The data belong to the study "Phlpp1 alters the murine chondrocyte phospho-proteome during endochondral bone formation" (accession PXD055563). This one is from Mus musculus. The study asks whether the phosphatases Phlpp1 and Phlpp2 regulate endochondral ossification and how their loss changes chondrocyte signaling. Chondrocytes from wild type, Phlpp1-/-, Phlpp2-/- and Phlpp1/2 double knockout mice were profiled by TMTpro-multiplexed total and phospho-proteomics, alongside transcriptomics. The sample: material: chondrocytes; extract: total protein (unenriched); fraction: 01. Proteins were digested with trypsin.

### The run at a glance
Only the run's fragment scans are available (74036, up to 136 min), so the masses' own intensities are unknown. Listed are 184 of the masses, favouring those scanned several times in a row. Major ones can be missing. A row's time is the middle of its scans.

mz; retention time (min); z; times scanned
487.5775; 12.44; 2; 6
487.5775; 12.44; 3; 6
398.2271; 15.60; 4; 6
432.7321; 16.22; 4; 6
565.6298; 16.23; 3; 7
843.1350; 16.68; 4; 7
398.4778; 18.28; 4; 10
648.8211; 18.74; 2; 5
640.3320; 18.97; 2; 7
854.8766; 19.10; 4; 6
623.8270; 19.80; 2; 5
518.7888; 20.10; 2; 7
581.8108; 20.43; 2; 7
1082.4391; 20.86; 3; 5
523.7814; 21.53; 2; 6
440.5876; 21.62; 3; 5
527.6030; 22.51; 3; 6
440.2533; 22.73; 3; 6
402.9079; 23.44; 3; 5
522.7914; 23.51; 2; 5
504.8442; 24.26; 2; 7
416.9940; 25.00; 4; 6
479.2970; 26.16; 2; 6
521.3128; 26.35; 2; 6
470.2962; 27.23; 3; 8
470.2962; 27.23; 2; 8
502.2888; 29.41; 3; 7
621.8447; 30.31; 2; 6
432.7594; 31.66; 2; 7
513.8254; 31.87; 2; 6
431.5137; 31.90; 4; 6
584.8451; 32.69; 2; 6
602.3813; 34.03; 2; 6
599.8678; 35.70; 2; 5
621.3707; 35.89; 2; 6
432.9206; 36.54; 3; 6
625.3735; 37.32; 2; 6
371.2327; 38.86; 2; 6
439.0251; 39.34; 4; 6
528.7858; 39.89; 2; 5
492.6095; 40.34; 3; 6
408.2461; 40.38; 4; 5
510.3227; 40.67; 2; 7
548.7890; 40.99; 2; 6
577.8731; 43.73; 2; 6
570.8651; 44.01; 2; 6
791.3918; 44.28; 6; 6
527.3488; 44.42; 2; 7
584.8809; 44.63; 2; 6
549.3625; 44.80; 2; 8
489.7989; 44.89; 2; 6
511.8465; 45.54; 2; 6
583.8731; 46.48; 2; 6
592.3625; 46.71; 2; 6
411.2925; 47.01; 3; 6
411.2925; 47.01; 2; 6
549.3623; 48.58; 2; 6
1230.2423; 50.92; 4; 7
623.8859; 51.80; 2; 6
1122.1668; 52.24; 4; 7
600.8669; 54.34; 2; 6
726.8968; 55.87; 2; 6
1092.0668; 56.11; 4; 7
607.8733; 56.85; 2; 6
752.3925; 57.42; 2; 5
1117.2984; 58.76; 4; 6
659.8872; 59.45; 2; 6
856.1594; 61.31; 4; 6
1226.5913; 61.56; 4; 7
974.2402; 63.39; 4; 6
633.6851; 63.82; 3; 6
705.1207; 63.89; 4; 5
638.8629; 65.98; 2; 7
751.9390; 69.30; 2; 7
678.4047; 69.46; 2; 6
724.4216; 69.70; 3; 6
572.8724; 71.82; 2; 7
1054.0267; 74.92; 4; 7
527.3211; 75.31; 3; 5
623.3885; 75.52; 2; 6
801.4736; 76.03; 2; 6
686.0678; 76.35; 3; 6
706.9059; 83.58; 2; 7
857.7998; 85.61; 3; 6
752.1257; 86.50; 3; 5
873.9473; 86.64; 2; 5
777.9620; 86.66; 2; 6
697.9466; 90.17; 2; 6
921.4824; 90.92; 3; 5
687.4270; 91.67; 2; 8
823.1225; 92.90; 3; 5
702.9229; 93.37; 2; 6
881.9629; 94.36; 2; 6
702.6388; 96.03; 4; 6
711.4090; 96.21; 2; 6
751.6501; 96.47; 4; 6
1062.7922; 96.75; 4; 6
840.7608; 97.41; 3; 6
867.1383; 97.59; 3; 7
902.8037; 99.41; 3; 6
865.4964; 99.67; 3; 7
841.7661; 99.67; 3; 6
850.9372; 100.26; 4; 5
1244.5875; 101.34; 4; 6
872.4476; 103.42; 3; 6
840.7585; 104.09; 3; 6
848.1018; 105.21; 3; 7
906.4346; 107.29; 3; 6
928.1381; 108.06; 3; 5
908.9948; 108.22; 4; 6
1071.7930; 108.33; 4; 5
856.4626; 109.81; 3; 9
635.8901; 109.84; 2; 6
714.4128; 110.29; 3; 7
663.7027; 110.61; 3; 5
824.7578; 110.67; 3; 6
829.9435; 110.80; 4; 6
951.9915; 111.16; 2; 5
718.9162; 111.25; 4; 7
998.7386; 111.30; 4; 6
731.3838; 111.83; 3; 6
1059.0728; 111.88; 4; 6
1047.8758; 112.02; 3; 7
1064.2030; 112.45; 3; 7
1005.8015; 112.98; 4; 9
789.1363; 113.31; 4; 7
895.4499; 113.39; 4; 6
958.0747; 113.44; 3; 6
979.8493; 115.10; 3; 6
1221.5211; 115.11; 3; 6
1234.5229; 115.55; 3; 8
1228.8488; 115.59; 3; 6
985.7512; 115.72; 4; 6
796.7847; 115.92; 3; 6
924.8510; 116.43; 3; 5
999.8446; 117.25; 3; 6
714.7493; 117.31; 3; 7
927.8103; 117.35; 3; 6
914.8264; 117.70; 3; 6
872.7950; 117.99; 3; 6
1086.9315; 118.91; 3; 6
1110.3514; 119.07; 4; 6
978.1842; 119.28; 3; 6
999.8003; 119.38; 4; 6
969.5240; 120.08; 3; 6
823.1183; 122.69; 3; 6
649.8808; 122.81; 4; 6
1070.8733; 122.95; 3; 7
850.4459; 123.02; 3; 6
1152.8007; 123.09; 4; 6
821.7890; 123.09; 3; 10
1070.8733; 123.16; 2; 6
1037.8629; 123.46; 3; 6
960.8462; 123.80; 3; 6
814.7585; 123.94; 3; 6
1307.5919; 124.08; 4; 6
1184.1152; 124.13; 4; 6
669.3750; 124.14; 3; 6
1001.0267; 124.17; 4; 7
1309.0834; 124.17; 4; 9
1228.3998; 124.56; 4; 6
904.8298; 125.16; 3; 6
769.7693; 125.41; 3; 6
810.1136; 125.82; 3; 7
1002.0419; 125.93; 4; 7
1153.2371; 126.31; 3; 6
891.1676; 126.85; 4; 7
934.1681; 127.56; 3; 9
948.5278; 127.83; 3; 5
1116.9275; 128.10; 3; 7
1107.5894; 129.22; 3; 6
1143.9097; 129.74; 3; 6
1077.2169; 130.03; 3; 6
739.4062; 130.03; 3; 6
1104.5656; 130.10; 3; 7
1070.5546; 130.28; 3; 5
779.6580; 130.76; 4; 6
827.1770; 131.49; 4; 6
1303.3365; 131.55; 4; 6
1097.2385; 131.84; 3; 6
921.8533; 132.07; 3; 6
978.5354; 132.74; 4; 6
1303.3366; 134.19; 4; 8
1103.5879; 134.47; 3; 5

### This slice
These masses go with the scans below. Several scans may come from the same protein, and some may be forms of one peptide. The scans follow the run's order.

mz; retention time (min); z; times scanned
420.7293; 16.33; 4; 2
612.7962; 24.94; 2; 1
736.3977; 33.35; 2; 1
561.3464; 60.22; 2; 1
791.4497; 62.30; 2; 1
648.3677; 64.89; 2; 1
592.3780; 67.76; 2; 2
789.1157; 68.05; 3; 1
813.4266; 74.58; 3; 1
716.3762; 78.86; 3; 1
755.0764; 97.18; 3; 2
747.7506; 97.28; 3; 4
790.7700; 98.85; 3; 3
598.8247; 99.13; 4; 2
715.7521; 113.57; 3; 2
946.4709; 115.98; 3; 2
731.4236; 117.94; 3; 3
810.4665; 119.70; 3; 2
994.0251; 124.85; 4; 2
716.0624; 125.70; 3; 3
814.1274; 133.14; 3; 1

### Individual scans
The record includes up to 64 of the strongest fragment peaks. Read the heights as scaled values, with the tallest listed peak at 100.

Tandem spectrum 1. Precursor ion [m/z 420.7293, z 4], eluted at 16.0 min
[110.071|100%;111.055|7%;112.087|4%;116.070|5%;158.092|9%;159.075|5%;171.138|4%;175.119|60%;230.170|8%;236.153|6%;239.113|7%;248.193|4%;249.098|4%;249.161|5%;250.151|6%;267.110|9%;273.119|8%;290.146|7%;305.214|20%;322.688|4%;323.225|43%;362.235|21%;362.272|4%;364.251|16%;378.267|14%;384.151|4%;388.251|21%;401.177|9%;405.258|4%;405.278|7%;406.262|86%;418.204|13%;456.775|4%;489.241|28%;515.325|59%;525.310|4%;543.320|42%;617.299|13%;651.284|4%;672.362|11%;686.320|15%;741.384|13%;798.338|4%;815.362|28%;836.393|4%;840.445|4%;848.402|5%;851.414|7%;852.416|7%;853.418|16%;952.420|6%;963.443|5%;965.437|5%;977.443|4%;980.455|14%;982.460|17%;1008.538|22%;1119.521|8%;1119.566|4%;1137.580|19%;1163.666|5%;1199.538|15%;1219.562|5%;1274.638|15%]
Peak identities: -
Peptide matches: no reliable match

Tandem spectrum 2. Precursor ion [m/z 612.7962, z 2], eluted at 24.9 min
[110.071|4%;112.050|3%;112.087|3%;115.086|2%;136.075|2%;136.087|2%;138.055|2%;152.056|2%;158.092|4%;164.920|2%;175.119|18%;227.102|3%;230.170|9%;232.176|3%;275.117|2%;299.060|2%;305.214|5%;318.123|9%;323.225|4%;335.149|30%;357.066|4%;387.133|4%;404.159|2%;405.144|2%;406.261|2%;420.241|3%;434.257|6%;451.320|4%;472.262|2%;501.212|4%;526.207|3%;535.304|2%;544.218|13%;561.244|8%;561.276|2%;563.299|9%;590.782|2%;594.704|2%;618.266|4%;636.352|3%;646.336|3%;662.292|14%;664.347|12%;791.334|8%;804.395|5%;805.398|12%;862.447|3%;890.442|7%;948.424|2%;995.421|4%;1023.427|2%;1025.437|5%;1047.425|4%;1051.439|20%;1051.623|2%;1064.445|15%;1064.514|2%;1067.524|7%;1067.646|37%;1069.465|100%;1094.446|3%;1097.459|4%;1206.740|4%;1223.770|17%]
Peak identities: 175.119: y1 +R, 335.149: y2 +C(+57.02), 561.244: y4 +PE, 662.292: y5 +T, 791.334: y6 +E, 434.257: b1 +(+304.21)-E, 563.299: b2 +E, 664.347: b3 +T, 890.442: b5 +PE, 158.092: y1-17, 318.123: y2-17, 544.218: y4-17, 646.336: b3-18, 406.261: a1, 535.304: a2, 636.352: a3, 862.447: a5, 387.133: internal PEC(+57.02), 112.087: immonium R-17, 305.214: intact tag
Peptide matches: {"(+304.21)-EETPEC(+57.02)R": 0.99}
Source protein: AP-4 complex subunit epsilon-1 (Ap4e1, Q80V94)

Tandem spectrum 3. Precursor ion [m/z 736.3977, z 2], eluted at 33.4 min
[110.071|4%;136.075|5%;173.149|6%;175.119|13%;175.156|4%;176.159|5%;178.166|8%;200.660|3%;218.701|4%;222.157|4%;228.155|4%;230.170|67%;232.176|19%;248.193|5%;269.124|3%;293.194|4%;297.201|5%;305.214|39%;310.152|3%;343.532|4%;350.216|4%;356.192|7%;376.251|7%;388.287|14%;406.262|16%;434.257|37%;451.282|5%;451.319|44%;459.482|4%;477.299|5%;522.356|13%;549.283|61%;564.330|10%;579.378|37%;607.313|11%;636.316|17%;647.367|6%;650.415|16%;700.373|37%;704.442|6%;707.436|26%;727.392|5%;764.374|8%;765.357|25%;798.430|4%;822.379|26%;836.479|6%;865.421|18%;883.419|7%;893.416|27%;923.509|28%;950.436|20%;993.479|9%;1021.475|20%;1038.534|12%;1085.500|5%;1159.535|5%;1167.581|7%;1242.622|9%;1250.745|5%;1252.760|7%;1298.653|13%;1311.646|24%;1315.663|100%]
Peak identities: 451.319: y1 +K(+304.21), 522.356: y2 +A, 579.378: y3 +G, 650.415: y4 +A, 707.436: y5 +G, 836.479: y6 +E, 923.509: y7 +S, 1038.534: y8 +N(+0.98), 434.257: b1 +(+304.21)-E, 549.283: b2 +N(+0.98), 636.316: b3 +S, 765.357: b4 +E, 822.379: b5 +G, 893.416: b6 +A, 950.436: b7 +G, 1021.475: b8 +A, 406.262: a1, 865.421: a6, 993.479: a8, 727.392: precursor-18(2+), 305.214: intact tag
Peptide matches: {"(+304.21)-EN(+0.98)SEGAGAK(+304.21)": 0.99}
Source protein: Prefoldin subunit 2 (Pfdn2, O70591)

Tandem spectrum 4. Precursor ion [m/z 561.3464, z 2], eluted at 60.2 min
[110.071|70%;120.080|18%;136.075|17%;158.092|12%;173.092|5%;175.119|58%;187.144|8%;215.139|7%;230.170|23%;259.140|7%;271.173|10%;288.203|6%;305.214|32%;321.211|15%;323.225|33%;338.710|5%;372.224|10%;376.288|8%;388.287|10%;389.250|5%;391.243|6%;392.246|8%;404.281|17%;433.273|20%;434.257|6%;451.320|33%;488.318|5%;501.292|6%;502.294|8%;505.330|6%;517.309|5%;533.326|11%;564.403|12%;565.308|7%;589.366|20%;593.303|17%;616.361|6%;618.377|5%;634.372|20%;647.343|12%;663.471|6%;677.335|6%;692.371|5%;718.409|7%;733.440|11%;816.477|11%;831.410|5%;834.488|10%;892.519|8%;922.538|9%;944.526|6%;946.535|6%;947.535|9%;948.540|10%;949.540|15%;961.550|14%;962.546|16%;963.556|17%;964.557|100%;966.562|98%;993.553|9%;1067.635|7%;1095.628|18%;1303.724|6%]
Peak identities: 175.119: y1 +R, 288.203: y2 +I, 389.250: y3 +T, 488.318: y4 +V, 589.366: y5 +T, 718.409: y6 +E, 404.281: b1 +(+304.21)-V, 533.326: b2 +E, 634.372: b3 +T, 733.440: b4 +V, 834.488: b5 +T, 158.092: y1-17, 271.173: y2-17, 372.224: y3-17, 616.361: b3-18, 816.477: b5-18, 376.288: a1, 505.330: a2, 305.214: intact tag
Peptide matches: {"(+304.21)-VETVTIR": 0.99}
Source protein: Toll-like receptor 2 (Tlr2, Q9QUN7)

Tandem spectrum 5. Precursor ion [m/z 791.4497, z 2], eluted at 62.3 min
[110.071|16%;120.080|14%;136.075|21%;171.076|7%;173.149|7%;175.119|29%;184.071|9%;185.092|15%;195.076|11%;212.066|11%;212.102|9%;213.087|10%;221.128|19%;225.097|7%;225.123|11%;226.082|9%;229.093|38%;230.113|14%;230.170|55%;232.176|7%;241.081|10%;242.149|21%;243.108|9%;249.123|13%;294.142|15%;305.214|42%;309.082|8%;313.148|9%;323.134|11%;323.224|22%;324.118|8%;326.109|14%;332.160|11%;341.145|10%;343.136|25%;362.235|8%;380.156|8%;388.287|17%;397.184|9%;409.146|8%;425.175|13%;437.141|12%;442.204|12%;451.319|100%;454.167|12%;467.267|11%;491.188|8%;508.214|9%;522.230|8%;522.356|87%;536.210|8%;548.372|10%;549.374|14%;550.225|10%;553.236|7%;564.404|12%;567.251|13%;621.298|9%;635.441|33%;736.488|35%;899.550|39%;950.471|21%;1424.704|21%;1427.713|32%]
Peak identities: 451.319: y1 +K(+304.21), 522.356: y2 +A, 635.441: y3 +I, 736.488: y4 +T, 899.550: y5 +Y, 242.149: b2 +LQ, 225.123: b2-17, 567.251: b5-17, 343.136: internal NNN, 442.204: internal NNNV, 136.075: immonium Y, 305.214: intact tag
Peptide matches: {"LQNNNVYTIAK(+304.21)": 0.99}
Source protein: AP-2 complex subunit beta (Ap2b1, Q9DBG3)

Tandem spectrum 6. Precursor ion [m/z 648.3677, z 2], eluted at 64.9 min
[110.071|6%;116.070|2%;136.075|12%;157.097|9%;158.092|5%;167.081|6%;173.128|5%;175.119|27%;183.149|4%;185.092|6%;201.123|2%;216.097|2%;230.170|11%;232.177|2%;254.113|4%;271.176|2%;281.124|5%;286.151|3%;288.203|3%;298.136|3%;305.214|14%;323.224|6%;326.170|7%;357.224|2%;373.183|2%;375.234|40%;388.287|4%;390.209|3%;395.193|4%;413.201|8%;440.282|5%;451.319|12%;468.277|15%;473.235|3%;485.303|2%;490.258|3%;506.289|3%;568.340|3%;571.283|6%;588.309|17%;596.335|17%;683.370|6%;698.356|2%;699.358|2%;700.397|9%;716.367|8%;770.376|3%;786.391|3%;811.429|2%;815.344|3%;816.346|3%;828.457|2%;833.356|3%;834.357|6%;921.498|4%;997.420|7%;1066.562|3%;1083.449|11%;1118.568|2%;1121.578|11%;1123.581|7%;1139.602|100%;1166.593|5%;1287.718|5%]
Peak identities: 175.119: y1 +R, 288.203: y2 +I, 375.234: y3 +S, 490.258: y4 +D, 700.397: y6 +PI, 828.457: y7 +Q, 468.277: b1 +(+304.21)-Y, 596.335: b2 +Q, 921.498: b5 +PID, 158.092: y1-17, 271.176: y2-17, 357.224: y3-18, 473.235: y4-17, 683.370: y6-17, 811.429: y7-17, 440.282: a1, 568.340: a2, 326.170: internal PID, 413.201: internal PIDS, 136.075: immonium Y, 305.214: intact tag
Peptide matches: {"(+304.21)-YQPIDSIR": 0.99}
Source protein: Anoctamin-10 (Ano10, Q8BH79)

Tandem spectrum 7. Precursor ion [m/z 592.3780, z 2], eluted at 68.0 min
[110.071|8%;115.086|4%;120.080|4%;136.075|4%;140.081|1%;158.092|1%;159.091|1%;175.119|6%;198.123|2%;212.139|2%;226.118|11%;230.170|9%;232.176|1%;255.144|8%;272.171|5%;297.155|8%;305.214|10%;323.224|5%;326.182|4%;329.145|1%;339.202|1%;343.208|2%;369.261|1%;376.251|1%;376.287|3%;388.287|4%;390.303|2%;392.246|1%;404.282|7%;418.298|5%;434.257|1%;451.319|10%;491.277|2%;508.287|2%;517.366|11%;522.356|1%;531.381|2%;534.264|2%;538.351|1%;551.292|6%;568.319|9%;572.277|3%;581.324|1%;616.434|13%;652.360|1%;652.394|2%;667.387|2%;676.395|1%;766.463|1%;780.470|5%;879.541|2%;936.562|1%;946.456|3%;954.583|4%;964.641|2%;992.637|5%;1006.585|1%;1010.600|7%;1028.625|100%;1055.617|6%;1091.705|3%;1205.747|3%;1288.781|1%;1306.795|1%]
Peak identities: 175.119: y1 +R, 272.171: y2 +P, 343.208: y3 +A, 568.319: y5 +PQ, 667.387: y6 +V, 780.470: y7 +L, 404.282: b1 +(+304.21)-V, 517.366: b2 +L, 616.434: b3 +V, 158.092: y1-17, 255.144: y2-17, 326.182: y3-17, 551.292: y5-17, 376.287: a1, 297.155: internal PQA, 305.214: intact tag
Peptide matches: {"(+304.21)-VLVPQAPR": 0.99}
Source protein: Alpha-1,6-mannosyl-glycoprotein 2-beta-N-acetylglucosaminyltransferase (Mgat2, Q921V5)

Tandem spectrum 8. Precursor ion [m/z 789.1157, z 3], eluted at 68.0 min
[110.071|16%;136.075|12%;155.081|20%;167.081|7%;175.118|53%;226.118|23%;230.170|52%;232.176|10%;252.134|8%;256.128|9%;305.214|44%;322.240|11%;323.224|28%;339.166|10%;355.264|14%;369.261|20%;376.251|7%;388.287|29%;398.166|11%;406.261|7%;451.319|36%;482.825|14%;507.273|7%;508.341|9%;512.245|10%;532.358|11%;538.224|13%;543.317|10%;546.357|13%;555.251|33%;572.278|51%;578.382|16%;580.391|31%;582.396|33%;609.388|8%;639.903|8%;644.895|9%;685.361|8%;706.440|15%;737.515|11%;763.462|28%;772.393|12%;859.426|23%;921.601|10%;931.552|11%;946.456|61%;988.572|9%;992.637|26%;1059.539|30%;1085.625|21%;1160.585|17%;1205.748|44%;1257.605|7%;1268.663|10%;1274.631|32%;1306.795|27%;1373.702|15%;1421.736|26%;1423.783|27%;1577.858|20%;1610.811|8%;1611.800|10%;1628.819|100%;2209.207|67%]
Peak identities: 175.118: y1 +R, 572.278: y5, 685.361: y6 +L, 772.393: y7 +S, 859.426: y8 +S, 946.456: y9 +S, 1059.539: y10 +L, 1160.585: y11 +T, 1274.631: y12 +N, 1373.702: y13 +V, 1628.819: y16 +PSA, 737.515: b1 +(+304.21)-K(+304.21), 369.261: b1(2+), 921.601: b3 +PS, 992.637: b4 +A, 546.357: b5(2+) +V, 1205.748: b6 +N, 1306.795: b7 +T, 555.251: y5-17, 1257.605: y12-17, 1610.811: y16-18, 1611.800: y16-17, 644.895: b7-18(2+), 226.118: internal PQ, 256.128: internal PSA, 398.166: internal PQGD, 305.214: intact tag
Peptide matches: {"(+304.21)-K(+304.21)PSAVNTLSSSLPQGDR": 0.99}
Source protein: Transient receptor potential cation channel subfamily M member 7 (Trpm7, Q923J1)

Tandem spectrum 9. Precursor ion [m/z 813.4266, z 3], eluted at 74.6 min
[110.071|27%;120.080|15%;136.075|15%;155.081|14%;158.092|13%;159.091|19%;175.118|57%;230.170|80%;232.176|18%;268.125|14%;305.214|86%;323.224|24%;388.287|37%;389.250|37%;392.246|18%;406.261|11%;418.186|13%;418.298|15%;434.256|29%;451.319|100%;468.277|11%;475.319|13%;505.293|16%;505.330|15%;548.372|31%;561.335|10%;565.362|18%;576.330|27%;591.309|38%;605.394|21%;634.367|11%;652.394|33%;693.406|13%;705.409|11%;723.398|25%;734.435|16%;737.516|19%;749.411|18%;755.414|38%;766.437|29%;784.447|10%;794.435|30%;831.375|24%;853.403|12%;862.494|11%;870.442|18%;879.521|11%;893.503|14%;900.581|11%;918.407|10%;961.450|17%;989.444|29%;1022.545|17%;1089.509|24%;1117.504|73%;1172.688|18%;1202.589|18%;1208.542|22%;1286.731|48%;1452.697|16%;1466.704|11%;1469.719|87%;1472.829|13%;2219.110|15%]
Peak identities: 451.319: y1 +K(+304.21), 565.362: y2 +N, 652.394: y3 +S, 766.437: y4 +N, 879.521: y5 +L, 418.186: b3 +TC(+57.02)R, 831.375: b7, 918.407: b8 +S, 989.444: b9 +A, 1117.504: b10 +Q, 749.411: y4-17, 862.494: y5-17, 961.450: a9, 1089.509: a10, 305.214: intact tag
Peptide matches: {"TC(+57.02)RPSTQSAQIESLLNSNK(+304.21)": 0.99}
Source protein: Alpha-1,6-mannosyl-glycoprotein 2-beta-N-acetylglucosaminyltransferase (Mgat2, Q921V5)

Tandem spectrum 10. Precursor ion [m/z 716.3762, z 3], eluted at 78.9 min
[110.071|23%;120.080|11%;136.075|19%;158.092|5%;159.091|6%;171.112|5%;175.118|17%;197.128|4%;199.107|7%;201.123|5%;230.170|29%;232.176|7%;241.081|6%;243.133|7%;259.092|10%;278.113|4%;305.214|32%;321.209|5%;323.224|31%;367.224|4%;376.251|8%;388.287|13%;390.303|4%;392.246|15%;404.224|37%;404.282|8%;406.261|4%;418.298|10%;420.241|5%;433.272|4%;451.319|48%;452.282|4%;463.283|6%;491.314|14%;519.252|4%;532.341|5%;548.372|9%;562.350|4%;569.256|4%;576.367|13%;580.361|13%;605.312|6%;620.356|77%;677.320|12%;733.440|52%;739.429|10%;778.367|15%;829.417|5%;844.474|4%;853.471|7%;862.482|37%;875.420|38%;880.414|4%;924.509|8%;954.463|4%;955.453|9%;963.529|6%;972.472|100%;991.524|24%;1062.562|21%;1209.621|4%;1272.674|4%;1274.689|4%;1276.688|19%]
Peak identities: 175.118: y1 +R, 404.224: y4 +GTA, 519.252: y5 +D, 677.320: y7 +SA, 778.367: y8 +T, 875.420: y9 +P, 972.472: y10 +P, 392.246: b1 +(+304.21)-S, 491.314: b2 +V, 620.356: b3 +E, 733.440: b4 +L, 862.482: b5 +E, 991.524: b6 +E, 1062.562: b7 +A, 158.092: y1-17, 954.463: y10-18, 955.453: y10-17, 844.474: b5-18, 963.529: a6, 171.112: internal PT-28, 199.107: internal PT, 241.081: internal EE-18, 243.133: internal EL, 259.092: internal EE, 569.256: internal PPTSAD, 305.214: intact tag
Peptide matches: {"(+304.21)-SVELEEALPPTSADGTAR": 0.99}
Source protein: H1.10 linker histone (H1f10, A0A991ENW0)

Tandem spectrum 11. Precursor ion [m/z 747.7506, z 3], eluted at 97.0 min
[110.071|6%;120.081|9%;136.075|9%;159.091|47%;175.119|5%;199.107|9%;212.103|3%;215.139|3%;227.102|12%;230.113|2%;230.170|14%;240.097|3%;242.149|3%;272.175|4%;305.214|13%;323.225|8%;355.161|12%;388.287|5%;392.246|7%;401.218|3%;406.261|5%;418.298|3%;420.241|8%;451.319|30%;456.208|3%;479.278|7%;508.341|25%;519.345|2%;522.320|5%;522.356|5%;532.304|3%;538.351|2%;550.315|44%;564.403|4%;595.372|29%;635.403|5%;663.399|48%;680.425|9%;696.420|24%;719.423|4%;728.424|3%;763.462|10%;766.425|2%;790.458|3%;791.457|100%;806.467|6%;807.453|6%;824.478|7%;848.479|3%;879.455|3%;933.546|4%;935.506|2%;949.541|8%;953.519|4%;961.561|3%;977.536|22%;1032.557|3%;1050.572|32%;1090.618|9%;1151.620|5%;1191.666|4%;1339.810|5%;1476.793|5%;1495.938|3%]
Peak identities: 451.319: y1 +K(+304.21), 508.341: y2 +G, 595.372: y3 +S, 696.420: y4 +T, 824.478: y5 +Q, 953.519: y6 +E, 1050.572: y7 +P, 1151.620: y8 +T, 392.246: b1 +(+304.21)-S, 479.278: b2 +S, 550.315: b3 +A, 663.399: b4 +L, 791.457: b5 +Q, 977.536: b6 +W, 1090.618: b7 +L, 1191.666: b8 +T, 806.467: y5-18, 807.453: y5-17, 935.506: y6-18, 1032.557: y7-18, 532.304: b3-18, 522.320: a3, 635.403: a4, 763.462: a5, 949.541: a6, 199.107: internal TP, 212.103: internal QT-18, 215.139: internal LT, 227.102: internal PE, 230.113: internal QT, 242.149: internal LQ, 355.161: internal PEQ, 401.218: internal WLT, 456.208: internal TPEQ, 159.091: immonium W, 305.214: intact tag
Peptide matches: {"(+304.21)-SSALQWLTPEQTSGK(+304.21)": 0.99}
Source protein: Leukotriene A-4 hydrolase (Lta4h, P24527)

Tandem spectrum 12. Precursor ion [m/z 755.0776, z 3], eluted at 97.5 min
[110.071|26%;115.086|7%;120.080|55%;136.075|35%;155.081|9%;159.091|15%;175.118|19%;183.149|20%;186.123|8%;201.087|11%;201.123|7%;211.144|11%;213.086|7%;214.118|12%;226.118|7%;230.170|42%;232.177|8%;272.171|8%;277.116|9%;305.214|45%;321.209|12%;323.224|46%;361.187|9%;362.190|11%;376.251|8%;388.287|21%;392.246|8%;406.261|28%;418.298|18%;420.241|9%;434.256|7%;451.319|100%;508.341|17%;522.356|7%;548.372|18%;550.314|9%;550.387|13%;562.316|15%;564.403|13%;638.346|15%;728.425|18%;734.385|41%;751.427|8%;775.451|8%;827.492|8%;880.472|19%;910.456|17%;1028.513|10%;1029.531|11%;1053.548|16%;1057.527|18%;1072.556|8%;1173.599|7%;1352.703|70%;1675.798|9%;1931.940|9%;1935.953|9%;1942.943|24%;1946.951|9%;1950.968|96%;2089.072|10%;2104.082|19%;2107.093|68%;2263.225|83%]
Peak identities: 451.319: y1 +K(+304.21), 508.341: y2 +G, 1072.556: y7, 1173.599: y8 +T, 392.246: b1 +(+304.21)-S, 550.314: b3 +SA, 2263.225: precursor, 159.091: immonium W, 305.214: intact tag
Peptide matches: {"(+304.21)-SSALQWLTPEQTSGK(+304.21) with a sodium ion in place of a proton (+21.982 Da) (unlocalised)": 0.40, "(+304.21)-EGAFSNFPISEETVK(+304.21)": 0.20}
The evidence is split between these peptides.
Source protein: Leukotriene A-4 hydrolase (Lta4h, P24527), if the peptide is right

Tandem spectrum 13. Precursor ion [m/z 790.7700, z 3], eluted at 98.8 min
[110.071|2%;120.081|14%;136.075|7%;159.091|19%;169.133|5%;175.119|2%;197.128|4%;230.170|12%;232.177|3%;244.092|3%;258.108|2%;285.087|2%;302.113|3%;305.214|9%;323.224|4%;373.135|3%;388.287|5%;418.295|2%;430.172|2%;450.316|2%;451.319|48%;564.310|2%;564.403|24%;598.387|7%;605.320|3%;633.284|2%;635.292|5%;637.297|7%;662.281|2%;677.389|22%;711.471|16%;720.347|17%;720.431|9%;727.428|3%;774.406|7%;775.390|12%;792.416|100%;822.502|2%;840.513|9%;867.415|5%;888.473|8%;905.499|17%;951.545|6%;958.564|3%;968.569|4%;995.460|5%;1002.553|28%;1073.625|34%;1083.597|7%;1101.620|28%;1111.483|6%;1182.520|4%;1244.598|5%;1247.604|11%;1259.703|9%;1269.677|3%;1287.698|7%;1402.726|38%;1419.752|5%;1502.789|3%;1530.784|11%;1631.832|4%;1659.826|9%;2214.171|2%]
Peak identities: 451.319: y1 +K(+304.21), 564.403: y2 +L, 711.471: y3 +F, 840.513: y4 +E, 968.569: y5 +Q, 1083.597: y6 +D, 1269.677: y7 +W, 677.389: b3 +(+304.21)-RTD, 792.416: b4 +D, 905.499: b5 +I, 1002.553: b6 +P, 1101.620: b7 +V, 1287.698: b8 +W, 1402.726: b9 +D, 1530.784: b10 +Q, 1659.826: b11 +E, 822.502: y4-18, 951.545: y5-17, 774.406: b4-18, 775.390: b4-17, 888.473: b5-17, 1073.625: a7, 1259.703: a8, 1502.789: a10, 1631.832: a11, 169.133: internal PV-28, 197.128: internal PV, 244.092: internal DQ, 258.108: internal QE, 302.113: internal WD, 373.135: internal DQE, 430.172: internal WDQ, 120.081: immonium F, 159.091: immonium W, 305.214: intact tag
Peptide matches: {"(+304.21)-RTDDIPVWDQEFLK(+304.21)": 0.99}
Source protein: S-phase kinase-associated protein 1 (Skp1, Q9WTX5)
Likely also present: (+304.21)-GGGEDFEDAYGELEFK(+304.21)/3 at m/z 791.06, with 598.387: y2, 605.320: b4, 720.347: b5, 727.428: y3, 867.415: b6, 1111.483: b8, 1182.520: b9

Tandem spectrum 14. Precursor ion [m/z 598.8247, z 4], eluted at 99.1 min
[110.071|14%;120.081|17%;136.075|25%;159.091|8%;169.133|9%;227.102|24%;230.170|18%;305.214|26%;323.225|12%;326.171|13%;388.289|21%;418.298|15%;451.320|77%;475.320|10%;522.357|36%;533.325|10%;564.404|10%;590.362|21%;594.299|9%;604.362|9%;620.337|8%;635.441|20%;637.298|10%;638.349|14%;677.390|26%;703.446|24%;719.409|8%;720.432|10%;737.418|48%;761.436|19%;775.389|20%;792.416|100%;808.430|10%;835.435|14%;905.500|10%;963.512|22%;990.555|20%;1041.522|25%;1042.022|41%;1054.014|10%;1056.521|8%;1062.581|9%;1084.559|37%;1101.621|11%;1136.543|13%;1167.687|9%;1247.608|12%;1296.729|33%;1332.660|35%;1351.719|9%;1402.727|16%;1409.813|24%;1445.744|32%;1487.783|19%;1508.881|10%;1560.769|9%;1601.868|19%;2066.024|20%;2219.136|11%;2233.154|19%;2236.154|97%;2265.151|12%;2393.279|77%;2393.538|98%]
Compared with scan 13, this peptide measures about 21.98 Da heavier. Shared peaks include scan 13's b3, b4, b5, b7, b9, y1 and y2. Moved by the same mass: scan 13's y5 to 990.555.
Peak identities: 451.320: y1 +K(+304.21), 564.404: y2 +L, 990.555: y5 +QE(+21.98)F, 1487.783: y9, 677.390: b3 +(+304.21)-RTD, 792.416: b4 +D, 905.500: b5 +I, 1101.621: b7 +PV, 1402.727: b9 +WD, 775.389: b4-17, 326.171: internal DIP, 120.081: immonium F, 159.091: immonium W, 305.214: intact tag
Peptide matches: {"(+304.21)-RTDDIPVWDQEFLK(+304.21) with a sodium ion in place of a proton (+21.982 Da); the site is not settled": 0.90}
Source protein: S-phase kinase-associated protein 1 (Skp1, Q9WTX5)

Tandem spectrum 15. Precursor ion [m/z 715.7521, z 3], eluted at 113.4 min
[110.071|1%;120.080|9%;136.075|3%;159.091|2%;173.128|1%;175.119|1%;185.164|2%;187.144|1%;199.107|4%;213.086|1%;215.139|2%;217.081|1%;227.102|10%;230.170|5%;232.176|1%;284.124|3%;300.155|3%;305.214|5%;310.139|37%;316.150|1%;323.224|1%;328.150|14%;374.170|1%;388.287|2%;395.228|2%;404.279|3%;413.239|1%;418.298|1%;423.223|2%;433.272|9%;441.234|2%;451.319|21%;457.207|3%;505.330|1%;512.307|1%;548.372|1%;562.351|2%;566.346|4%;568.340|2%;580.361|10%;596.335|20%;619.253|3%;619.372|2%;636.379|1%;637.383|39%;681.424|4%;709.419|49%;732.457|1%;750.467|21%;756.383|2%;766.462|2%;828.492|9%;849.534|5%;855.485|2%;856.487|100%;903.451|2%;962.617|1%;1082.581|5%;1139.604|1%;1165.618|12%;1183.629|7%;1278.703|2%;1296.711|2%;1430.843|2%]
Peak identities: 451.319: y1 +K(+304.21), 580.361: y2 +E, 637.383: y3 +G, 750.467: y4 +I, 849.534: y5 +V, 962.617: y6 +L, 433.272: b1 +(+304.21)-Q, 596.335: b2 +Y, 709.419: b3 +L, 856.487: b4 +F, 1082.581: b6 +PE, 1183.629: b7 +T, 1296.711: b8 +L, 562.351: y2-18, 619.372: y3-18, 732.457: y4-18, 636.379: y9-18(2+), 766.462: y11-18(2+), 1165.618: b7-18, 1278.703: b8-18, 568.340: a2, 681.424: a3, 828.492: a4, 187.144: internal TL-28, 199.107: internal PE-28, 215.139: internal TL, 227.102: internal PE, 300.155: internal IGE, 310.139: internal PET-18, 328.150: internal PET, 374.170: internal FPE, 441.234: internal PETL, 120.080: immonium F, 136.075: immonium Y, 305.214: intact tag
Peptide matches: {"(+304.21)-QYLFPETLVIGEK(+304.21)": 0.99}
Source protein: Alpha-1,6-mannosyl-glycoprotein 2-beta-N-acetylglucosaminyltransferase (Mgat2, Q921V5)

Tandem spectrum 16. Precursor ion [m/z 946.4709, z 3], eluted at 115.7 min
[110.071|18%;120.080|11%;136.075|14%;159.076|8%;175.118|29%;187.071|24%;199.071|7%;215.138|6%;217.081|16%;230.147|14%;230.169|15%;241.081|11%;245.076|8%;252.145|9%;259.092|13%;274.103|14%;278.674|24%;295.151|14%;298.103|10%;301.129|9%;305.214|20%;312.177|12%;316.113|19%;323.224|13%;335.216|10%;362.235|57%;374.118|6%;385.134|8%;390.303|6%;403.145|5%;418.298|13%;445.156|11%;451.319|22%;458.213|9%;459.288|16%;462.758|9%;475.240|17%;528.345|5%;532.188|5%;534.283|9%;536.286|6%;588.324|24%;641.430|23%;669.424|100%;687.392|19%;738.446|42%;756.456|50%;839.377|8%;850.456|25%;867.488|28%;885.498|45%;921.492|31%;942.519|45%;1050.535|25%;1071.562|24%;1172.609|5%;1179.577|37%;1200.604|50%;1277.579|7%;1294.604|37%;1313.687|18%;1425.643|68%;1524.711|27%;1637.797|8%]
Peak identities: 175.118: y1 +R, 312.177: y2 +H, 475.240: y3 +Y, 588.324: y4 +L, 687.392: y5 +V, 850.456: y6 +Y, 921.492: y7 +A, 1050.535: y8 +E, 1179.577: y9 +E, 1294.604: y10 +D, 1425.643: y11 +M, 1524.711: y12 +V, 1637.797: y13 +L, 362.235: b1 +(+304.21)-G, 459.288: b2 +P, 669.424: b4 +PL, 756.456: b5 +S, 885.498: b6 +E, 942.519: b7 +G, 1071.562: b8 +E, 1200.604: b9 +E, 1313.687: b10 +L, 295.151: y2-17, 458.213: y3-17, 1277.579: y10-17, 738.446: b5-18, 867.488: b6-18, 528.345: a3, 641.430: a4, 1172.609: a9, 159.076: internal EG-28, 187.071: internal EG, 199.071: internal SE-18, 217.081: internal SE, 241.081: internal EE-18, 245.076: internal DE, 259.092: internal EE, 274.103: internal SEG, 298.103: internal EGE-18, 301.129: internal YH, 316.113: internal EGE, 374.118: internal DEE, 403.145: internal SEGE, 445.156: internal EGEE, 110.071: immonium H, 136.075: immonium Y, 305.214: intact tag
Peptide matches: {"(+304.21)-GPPLSEGEELVMDEEAYVLYHR": 0.99}
Source protein: Glutamate-rich WD repeat-containing protein 1 (Grwd1, Q810D6)

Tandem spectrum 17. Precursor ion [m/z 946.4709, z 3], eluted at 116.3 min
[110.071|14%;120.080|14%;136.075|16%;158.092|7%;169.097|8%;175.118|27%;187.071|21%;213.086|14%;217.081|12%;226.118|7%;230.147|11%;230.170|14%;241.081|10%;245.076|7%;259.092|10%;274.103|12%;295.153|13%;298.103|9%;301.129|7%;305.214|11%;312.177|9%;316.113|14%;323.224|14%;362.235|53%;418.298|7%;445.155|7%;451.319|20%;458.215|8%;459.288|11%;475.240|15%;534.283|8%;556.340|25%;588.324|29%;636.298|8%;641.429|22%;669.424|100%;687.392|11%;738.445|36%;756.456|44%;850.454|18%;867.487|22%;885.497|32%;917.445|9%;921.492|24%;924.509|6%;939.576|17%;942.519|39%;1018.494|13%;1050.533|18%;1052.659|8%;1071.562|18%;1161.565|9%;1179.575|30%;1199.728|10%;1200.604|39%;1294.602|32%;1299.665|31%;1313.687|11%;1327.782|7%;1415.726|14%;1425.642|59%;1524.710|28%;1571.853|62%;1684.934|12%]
The same precursor as scan 16. Shared peaks include scan 16's y5, y6, y7, y8, y9, y10, y11 and y12.
Peak identities: 175.118: y1 +R, 312.177: y2 +H, 475.240: y3 +Y, 588.324: y4 +L, 687.392: y5 +V, 850.454: y6 +Y, 921.492: y7 +A, 1050.533: y8 +E, 1179.575: y9 +E, 1294.602: y10 +D, 1425.642: y11 +M, 1524.710: y12 +V, 362.235: b1 +(+304.21)-G, 459.288: b2 +P, 556.340: b3 +P, 669.424: b4 +L, 756.456: b5 +S, 885.497: b6 +E, 942.519: b7 +G, 1071.562: b8 +E, 1200.604: b9 +E, 1313.687: b10 +L, 158.092: y1-17, 295.153: y2-17, 458.215: y3-17, 1161.565: y9-18, 738.445: b5-18, 867.487: b6-18, 924.509: b7-18, 641.429: a4, 187.071: internal EG, 217.081: internal SE, 241.081: internal EE-18, 245.076: internal DE, 259.092: internal EE, 274.103: internal SEG, 298.103: internal EGE-18, 301.129: internal YH, 316.113: internal EGE, 445.155: internal EGEE, 110.071: immonium H, 136.075: immonium Y, 305.214: intact tag
Peptide matches: {"(+304.21)-GPPLSEGEELVMDEEAYVLYHR": 0.99}
Source protein: Glutamate-rich WD repeat-containing protein 1 (Grwd1, Q810D6)
Likely also present: (+304.21)-K(+304.21)SDLFQEDLYPPTAGPDPALTAEEWLGGR/4 at m/z 946.25, with 917.445: y8, 939.576: b3, 1018.494: y9, 1052.659: b4, 1199.728: b5, 1299.665: y12, 1327.782: b6, 1571.853: b8, 1684.934: b9

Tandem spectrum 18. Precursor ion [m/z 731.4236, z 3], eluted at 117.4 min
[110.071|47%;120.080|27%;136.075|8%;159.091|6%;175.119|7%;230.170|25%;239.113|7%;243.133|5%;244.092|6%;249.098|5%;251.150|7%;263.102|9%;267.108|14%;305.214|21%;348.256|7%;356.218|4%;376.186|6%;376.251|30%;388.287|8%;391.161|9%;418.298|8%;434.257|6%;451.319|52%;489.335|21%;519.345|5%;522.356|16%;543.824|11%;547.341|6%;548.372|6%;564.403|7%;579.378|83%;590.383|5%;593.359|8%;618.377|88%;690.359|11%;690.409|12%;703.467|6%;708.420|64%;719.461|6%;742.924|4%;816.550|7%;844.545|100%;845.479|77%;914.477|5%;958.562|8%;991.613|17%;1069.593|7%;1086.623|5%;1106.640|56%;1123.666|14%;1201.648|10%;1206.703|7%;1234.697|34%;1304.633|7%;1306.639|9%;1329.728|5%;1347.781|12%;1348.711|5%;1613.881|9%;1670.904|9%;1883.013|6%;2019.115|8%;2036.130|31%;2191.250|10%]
Peak identities: 451.319: y1 +K(+304.21), 522.356: y2 +A, 579.378: y3 +G, 708.420: y4 +E, 845.479: y5 +H, 958.562: y6 +L, 1086.623: y7 +Q, 1201.648: y8 +D, 1348.711: y9 +F, 376.251: b1 +(+304.21)-A, 489.335: b2 +L, 618.377: b3 +E, 844.545: b5 +LL, 991.613: b6 +F, 1106.640: b7 +D, 1234.697: b8 +Q, 1347.781: b9 +L, 742.924: b10(2+) +H, 1613.881: b11 +E, 1670.904: b12 +G, 690.409: y4-18, 1069.593: y7-17, 348.256: a1, 590.383: a3, 816.550: a5, 1206.703: a8, 239.113: internal HE-28, 243.133: internal LE, 244.092: internal DQ, 249.098: internal HE-18, 251.150: internal LH, 263.102: internal FD, 267.108: internal HE, 356.218: internal LEL, 376.186: internal LFD, 391.161: internal FDQ, 110.071: immonium H, 120.080: immonium F, 305.214: intact tag
Peptide matches: {"(+304.21)-ALELLFDQLHEGAK(+304.21)": 0.99}
Source protein: Protein-L-isoaspartate(D-aspartate) O-methyltransferase (Pcmt1, P23506)

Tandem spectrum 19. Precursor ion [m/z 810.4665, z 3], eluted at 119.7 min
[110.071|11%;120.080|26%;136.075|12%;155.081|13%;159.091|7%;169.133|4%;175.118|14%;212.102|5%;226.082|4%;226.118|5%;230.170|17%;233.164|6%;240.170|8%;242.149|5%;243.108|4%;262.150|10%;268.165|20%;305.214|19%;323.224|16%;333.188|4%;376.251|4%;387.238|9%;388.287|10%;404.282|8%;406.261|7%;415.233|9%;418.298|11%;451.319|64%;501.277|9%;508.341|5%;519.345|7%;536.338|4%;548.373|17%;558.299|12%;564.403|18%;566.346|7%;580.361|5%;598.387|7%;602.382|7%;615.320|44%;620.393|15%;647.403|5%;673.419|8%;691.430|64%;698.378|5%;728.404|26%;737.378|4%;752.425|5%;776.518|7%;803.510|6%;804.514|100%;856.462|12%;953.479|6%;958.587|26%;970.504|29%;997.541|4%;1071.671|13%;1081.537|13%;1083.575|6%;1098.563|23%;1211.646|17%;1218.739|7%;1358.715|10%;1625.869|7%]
Peak identities: 175.118: y1 +R, 262.150: y2 +S, 333.188: y3 +A, 501.277: y5 +PA, 558.299: y6 +G, 615.320: y7 +G, 728.404: y8 +L, 856.462: y9 +Q, 970.504: y10 +N, 1098.563: y11 +Q, 1211.646: y12 +L, 1358.715: y13 +F, 1625.869: y16 +PGL, 406.261: b1 +(+304.21)-T, 519.345: b2 +L, 620.393: b3 +T, 691.430: b4 +A, 804.514: b5 +L, 958.587: b7 +PG, 1071.671: b8 +L, 1218.739: b9 +F, 953.479: y10-17, 1081.537: y11-17, 602.382: b3-18, 673.419: b4-18, 776.518: a5, 155.081: internal PG, 212.102: internal GGP, 226.118: internal GPA, 242.149: internal LQ, 243.108: internal QN, 268.165: internal LPG, 415.233: internal PGLF, 120.080: immonium F, 305.214: intact tag
Peptide matches: {"(+304.21)-TLTALPGLFLQNQLGGPAASR": 0.99}
Source protein: AP-4 complex subunit epsilon-1 (Ap4e1, Q80V94)

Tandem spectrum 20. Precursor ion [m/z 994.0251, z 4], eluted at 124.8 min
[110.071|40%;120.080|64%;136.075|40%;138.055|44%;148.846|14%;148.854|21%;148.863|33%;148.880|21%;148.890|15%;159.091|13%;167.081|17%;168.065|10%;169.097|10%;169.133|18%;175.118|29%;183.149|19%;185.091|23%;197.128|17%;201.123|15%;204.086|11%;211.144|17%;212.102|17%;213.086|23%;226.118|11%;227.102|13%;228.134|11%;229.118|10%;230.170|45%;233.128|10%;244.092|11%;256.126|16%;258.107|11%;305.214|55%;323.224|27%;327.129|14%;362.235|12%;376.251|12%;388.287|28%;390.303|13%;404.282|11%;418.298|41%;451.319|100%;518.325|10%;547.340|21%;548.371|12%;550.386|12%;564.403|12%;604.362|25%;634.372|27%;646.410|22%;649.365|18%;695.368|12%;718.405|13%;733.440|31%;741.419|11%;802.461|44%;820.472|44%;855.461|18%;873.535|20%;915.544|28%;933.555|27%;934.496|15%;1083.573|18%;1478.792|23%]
Peak identities: 451.319: y1 +K(+304.21), 550.386: y2 +V, 418.298: b1 +(+304.21)-L, 547.340: b2 +E, 634.372: b3 +S, 733.440: b4 +V, 820.472: b5 +S, 933.555: b6 +L, 802.461: b5-18, 915.544: b6-18, 390.303: a1, 120.080: immonium F, 305.214: intact tag
Peptide matches: {"(+304.21)-LESVSLPVPSLFADNNMEVFNPPSSSATSTVK(+304.21)": 0.90}
Source protein: AP-4 complex subunit epsilon-1 (Ap4e1, Q80V94)

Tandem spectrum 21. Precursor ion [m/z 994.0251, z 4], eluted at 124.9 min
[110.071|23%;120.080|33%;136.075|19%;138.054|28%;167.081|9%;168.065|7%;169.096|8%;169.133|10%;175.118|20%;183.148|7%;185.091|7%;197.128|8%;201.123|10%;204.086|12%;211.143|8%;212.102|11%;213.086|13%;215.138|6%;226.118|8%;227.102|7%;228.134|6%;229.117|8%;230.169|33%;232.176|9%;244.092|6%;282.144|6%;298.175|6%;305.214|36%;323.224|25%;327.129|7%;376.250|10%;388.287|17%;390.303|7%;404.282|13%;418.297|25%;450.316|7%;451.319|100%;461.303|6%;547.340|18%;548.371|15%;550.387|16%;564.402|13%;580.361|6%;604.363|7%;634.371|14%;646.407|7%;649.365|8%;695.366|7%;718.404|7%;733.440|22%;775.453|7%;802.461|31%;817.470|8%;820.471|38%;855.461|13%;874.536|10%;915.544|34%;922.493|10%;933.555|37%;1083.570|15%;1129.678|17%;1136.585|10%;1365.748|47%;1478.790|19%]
Same precursor as scan 20 and at about the same time. Shared peaks include scan 20's b1, b2, b3, b4, b5, b6, y1 and y2.
Peak identities: 451.319: y1 +K(+304.21), 550.387: y2 +V, 1365.748: y11, 418.297: b1 +(+304.21)-L, 547.340: b2 +E, 634.371: b3 +S, 733.440: b4 +V, 820.471: b5 +S, 933.555: b6 +L, 1129.678: b8 +PV, 802.461: b5-18, 915.544: b6-18, 390.303: a1, 167.081: internal PS-18, 169.133: internal PV-28, 183.148: internal LP-28, 185.091: internal PS, 197.128: internal PV, 201.123: internal SL, 211.143: internal LP, 212.102: internal NP, 229.117: internal EV, 282.144: internal PPS, 298.175: internal SLP, 120.080: immonium F, 305.214: intact tag
Peptide matches: {"(+304.21)-LESVSLPVPSLFADNNMEVFNPPSSSATSTVK(+304.21)": 0.90}
Source protein: AP-4 complex subunit epsilon-1 (Ap4e1, Q80V94)

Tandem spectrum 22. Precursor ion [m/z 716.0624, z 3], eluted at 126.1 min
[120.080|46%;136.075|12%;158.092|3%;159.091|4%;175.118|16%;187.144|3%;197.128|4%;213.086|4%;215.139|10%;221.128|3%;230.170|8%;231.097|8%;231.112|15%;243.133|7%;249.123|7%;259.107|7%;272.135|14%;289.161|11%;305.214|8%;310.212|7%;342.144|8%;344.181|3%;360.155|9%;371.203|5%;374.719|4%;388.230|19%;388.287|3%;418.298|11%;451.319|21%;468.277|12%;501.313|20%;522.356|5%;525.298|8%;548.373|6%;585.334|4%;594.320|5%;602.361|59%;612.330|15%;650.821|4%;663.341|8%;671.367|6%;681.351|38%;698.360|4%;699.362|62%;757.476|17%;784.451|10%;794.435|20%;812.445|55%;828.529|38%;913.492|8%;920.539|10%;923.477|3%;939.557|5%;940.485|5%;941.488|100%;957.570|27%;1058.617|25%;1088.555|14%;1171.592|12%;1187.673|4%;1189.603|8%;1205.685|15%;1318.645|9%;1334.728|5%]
Peak identities: 175.118: y1 +R, 289.161: y2 +N, 388.230: y3 +V, 501.313: y4 +L, 602.361: y5 +T, 828.529: y7 +LL, 957.570: y8 +E, 1058.617: y9 +T, 1205.685: y10 +F, 1334.728: y11 +E, 468.277: b1 +(+304.21)-Y, 525.298: b2 +G, 612.330: b3 +S, 699.362: b4 +S, 812.445: b5 +L, 941.488: b6 +E, 1088.555: b7 +F, 1189.603: b8 +T, 1318.645: b9 +E, 158.092: y1-17, 272.135: y2-17, 371.203: y3-17, 585.334: y5-17, 939.557: y8-18, 1187.673: y10-18, 594.320: b3-18, 681.351: b4-18, 794.435: b5-18, 923.477: b6-18, 1171.592: b8-18, 671.367: a4, 784.451: a5, 913.492: a6, 187.144: internal LT-28, 197.128: internal LT-18, 213.086: internal TE-18, 215.139: internal LT, 221.128: internal FT-28, 231.097: internal TE, 231.112: internal FT-18, 243.133: internal LE, 249.123: internal FT, 344.181: internal TEL, 120.080: immonium F, 136.075: immonium Y, 305.214: intact tag
Peptide matches: {"(+304.21)-YGSSLEFTELLTLVNR": 0.99}
Source protein: Caspase-6 (Casp6, O08738)

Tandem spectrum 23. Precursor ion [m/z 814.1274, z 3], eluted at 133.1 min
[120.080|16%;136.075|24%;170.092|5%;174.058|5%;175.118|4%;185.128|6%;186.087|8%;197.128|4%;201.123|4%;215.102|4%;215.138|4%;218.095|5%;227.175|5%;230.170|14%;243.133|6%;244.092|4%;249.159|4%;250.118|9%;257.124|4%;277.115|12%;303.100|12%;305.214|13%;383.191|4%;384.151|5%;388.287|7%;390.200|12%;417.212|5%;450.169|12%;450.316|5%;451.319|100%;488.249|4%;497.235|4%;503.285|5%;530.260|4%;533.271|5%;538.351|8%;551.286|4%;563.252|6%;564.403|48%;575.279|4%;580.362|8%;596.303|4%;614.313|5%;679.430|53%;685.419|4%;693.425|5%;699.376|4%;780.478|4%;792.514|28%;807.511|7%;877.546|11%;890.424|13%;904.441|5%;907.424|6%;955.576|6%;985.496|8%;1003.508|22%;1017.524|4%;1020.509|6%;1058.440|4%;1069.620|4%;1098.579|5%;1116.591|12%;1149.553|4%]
Peak identities: 451.319: y1 +K(+304.21), 564.403: y2 +I, 679.430: y3 +D, 792.514: y4 +L, 955.576: y5 +Y, 1069.620: y6 +N, 215.102: b2 +VD, 614.313: b6, 890.424: b8 +FE, 1003.508: b9 +L, 1116.591: b10 +I, 596.303: b6-18, 985.496: b9-18, 1098.579: b10-18, 185.128: internal LA, 186.087: internal QG, 197.128: internal TL-18, 215.138: internal TL, 227.175: internal LI, 243.133: internal EL, 244.092: internal DQ, 257.124: internal AAN, 390.200: internal LFE, 503.285: internal LFEL, 120.080: immonium F, 136.075: immonium Y, 305.214: intact tag
Peptide matches: {"VDQGTLFELILAANYLDIK(+304.21)": 0.99}
Source protein: S-phase kinase-associated protein 1 (Skp1, Q9WTX5)

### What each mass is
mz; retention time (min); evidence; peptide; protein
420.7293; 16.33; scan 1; unknown; -
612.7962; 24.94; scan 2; (+304.21)-EETPEC(+57.02)R; Ap4e1
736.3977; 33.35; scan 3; (+304.21)-EN(+0.98)SEGAGAK(+304.21); Pfdn2
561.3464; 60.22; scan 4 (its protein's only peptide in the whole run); (+304.21)-VETVTIR; Tlr2 (rests on one peptide)
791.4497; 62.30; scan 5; LQNNNVYTIAK(+304.21); Ap2b1
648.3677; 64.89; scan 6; (+304.21)-YQPIDSIR; Ano10
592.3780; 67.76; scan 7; (+304.21)-VLVPQAPR; Mgat2
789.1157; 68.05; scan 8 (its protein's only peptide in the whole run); (+304.21)-K(+304.21)PSAVNTLSSSLPQGDR; Trpm7 (rests on one peptide)
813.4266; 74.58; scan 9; TC(+57.02)RPSTQSAQIESLLNSNK(+304.21); Mgat2
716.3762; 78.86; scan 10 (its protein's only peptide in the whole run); (+304.21)-SVELEEALPPTSADGTAR; H1f10 (rests on one peptide)
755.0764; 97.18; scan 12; (+304.21)-SSALQWLTPEQTSGK(+304.21), carrying a sodium ion in place of a proton (+21.982 Da) at an undetermined site (only a guess); Lta4h, if the peptide is right
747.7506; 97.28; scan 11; (+304.21)-SSALQWLTPEQTSGK(+304.21); Lta4h
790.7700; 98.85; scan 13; (+304.21)-RTDDIPVWDQEFLK(+304.21); Skp1
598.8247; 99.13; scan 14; (+304.21)-RTDDIPVWDQEFLK(+304.21), carrying a sodium ion in place of a proton (+21.982 Da) at an undetermined site; Skp1
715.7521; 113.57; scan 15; (+304.21)-QYLFPETLVIGEK(+304.21); Mgat2
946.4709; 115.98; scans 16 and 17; (+304.21)-GPPLSEGEELVMDEEAYVLYHR; Grwd1
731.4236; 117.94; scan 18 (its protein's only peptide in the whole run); (+304.21)-ALELLFDQLHEGAK(+304.21); Pcmt1 (rests on one peptide)
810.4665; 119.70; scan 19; (+304.21)-TLTALPGLFLQNQLGGPAASR; Ap4e1
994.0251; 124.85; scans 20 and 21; (+304.21)-LESVSLPVPSLFADNNMEVFNPPSSSATSTVK(+304.21); Ap4e1
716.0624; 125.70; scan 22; (+304.21)-YGSSLEFTELLTLVNR; Casp6
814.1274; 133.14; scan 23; VDQGTLFELILAANYLDIK(+304.21); Skp1

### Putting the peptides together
- Scans 2, 19, 20 and 21: 3 peptides of AP-4 complex subunit epsilon-1 (Ap4e1, Q80V94). These scans cover residues 8-28 and 861-899 of its 1122 residues.
- Scans 7, 9 and 15: 3 peptides of Alpha-1,6-mannosyl-glycoprotein 2-beta-N-acetylglucosaminyltransferase (Mgat2, Q921V5). These scans cover residues 359-366 and 380-411 of its 442 residues.
- Scans 13, 14 and 23: 2 peptides of S-phase kinase-associated protein 1 (Skp1, Q9WTX5). These scans cover residues 81-113 of its 163 residues.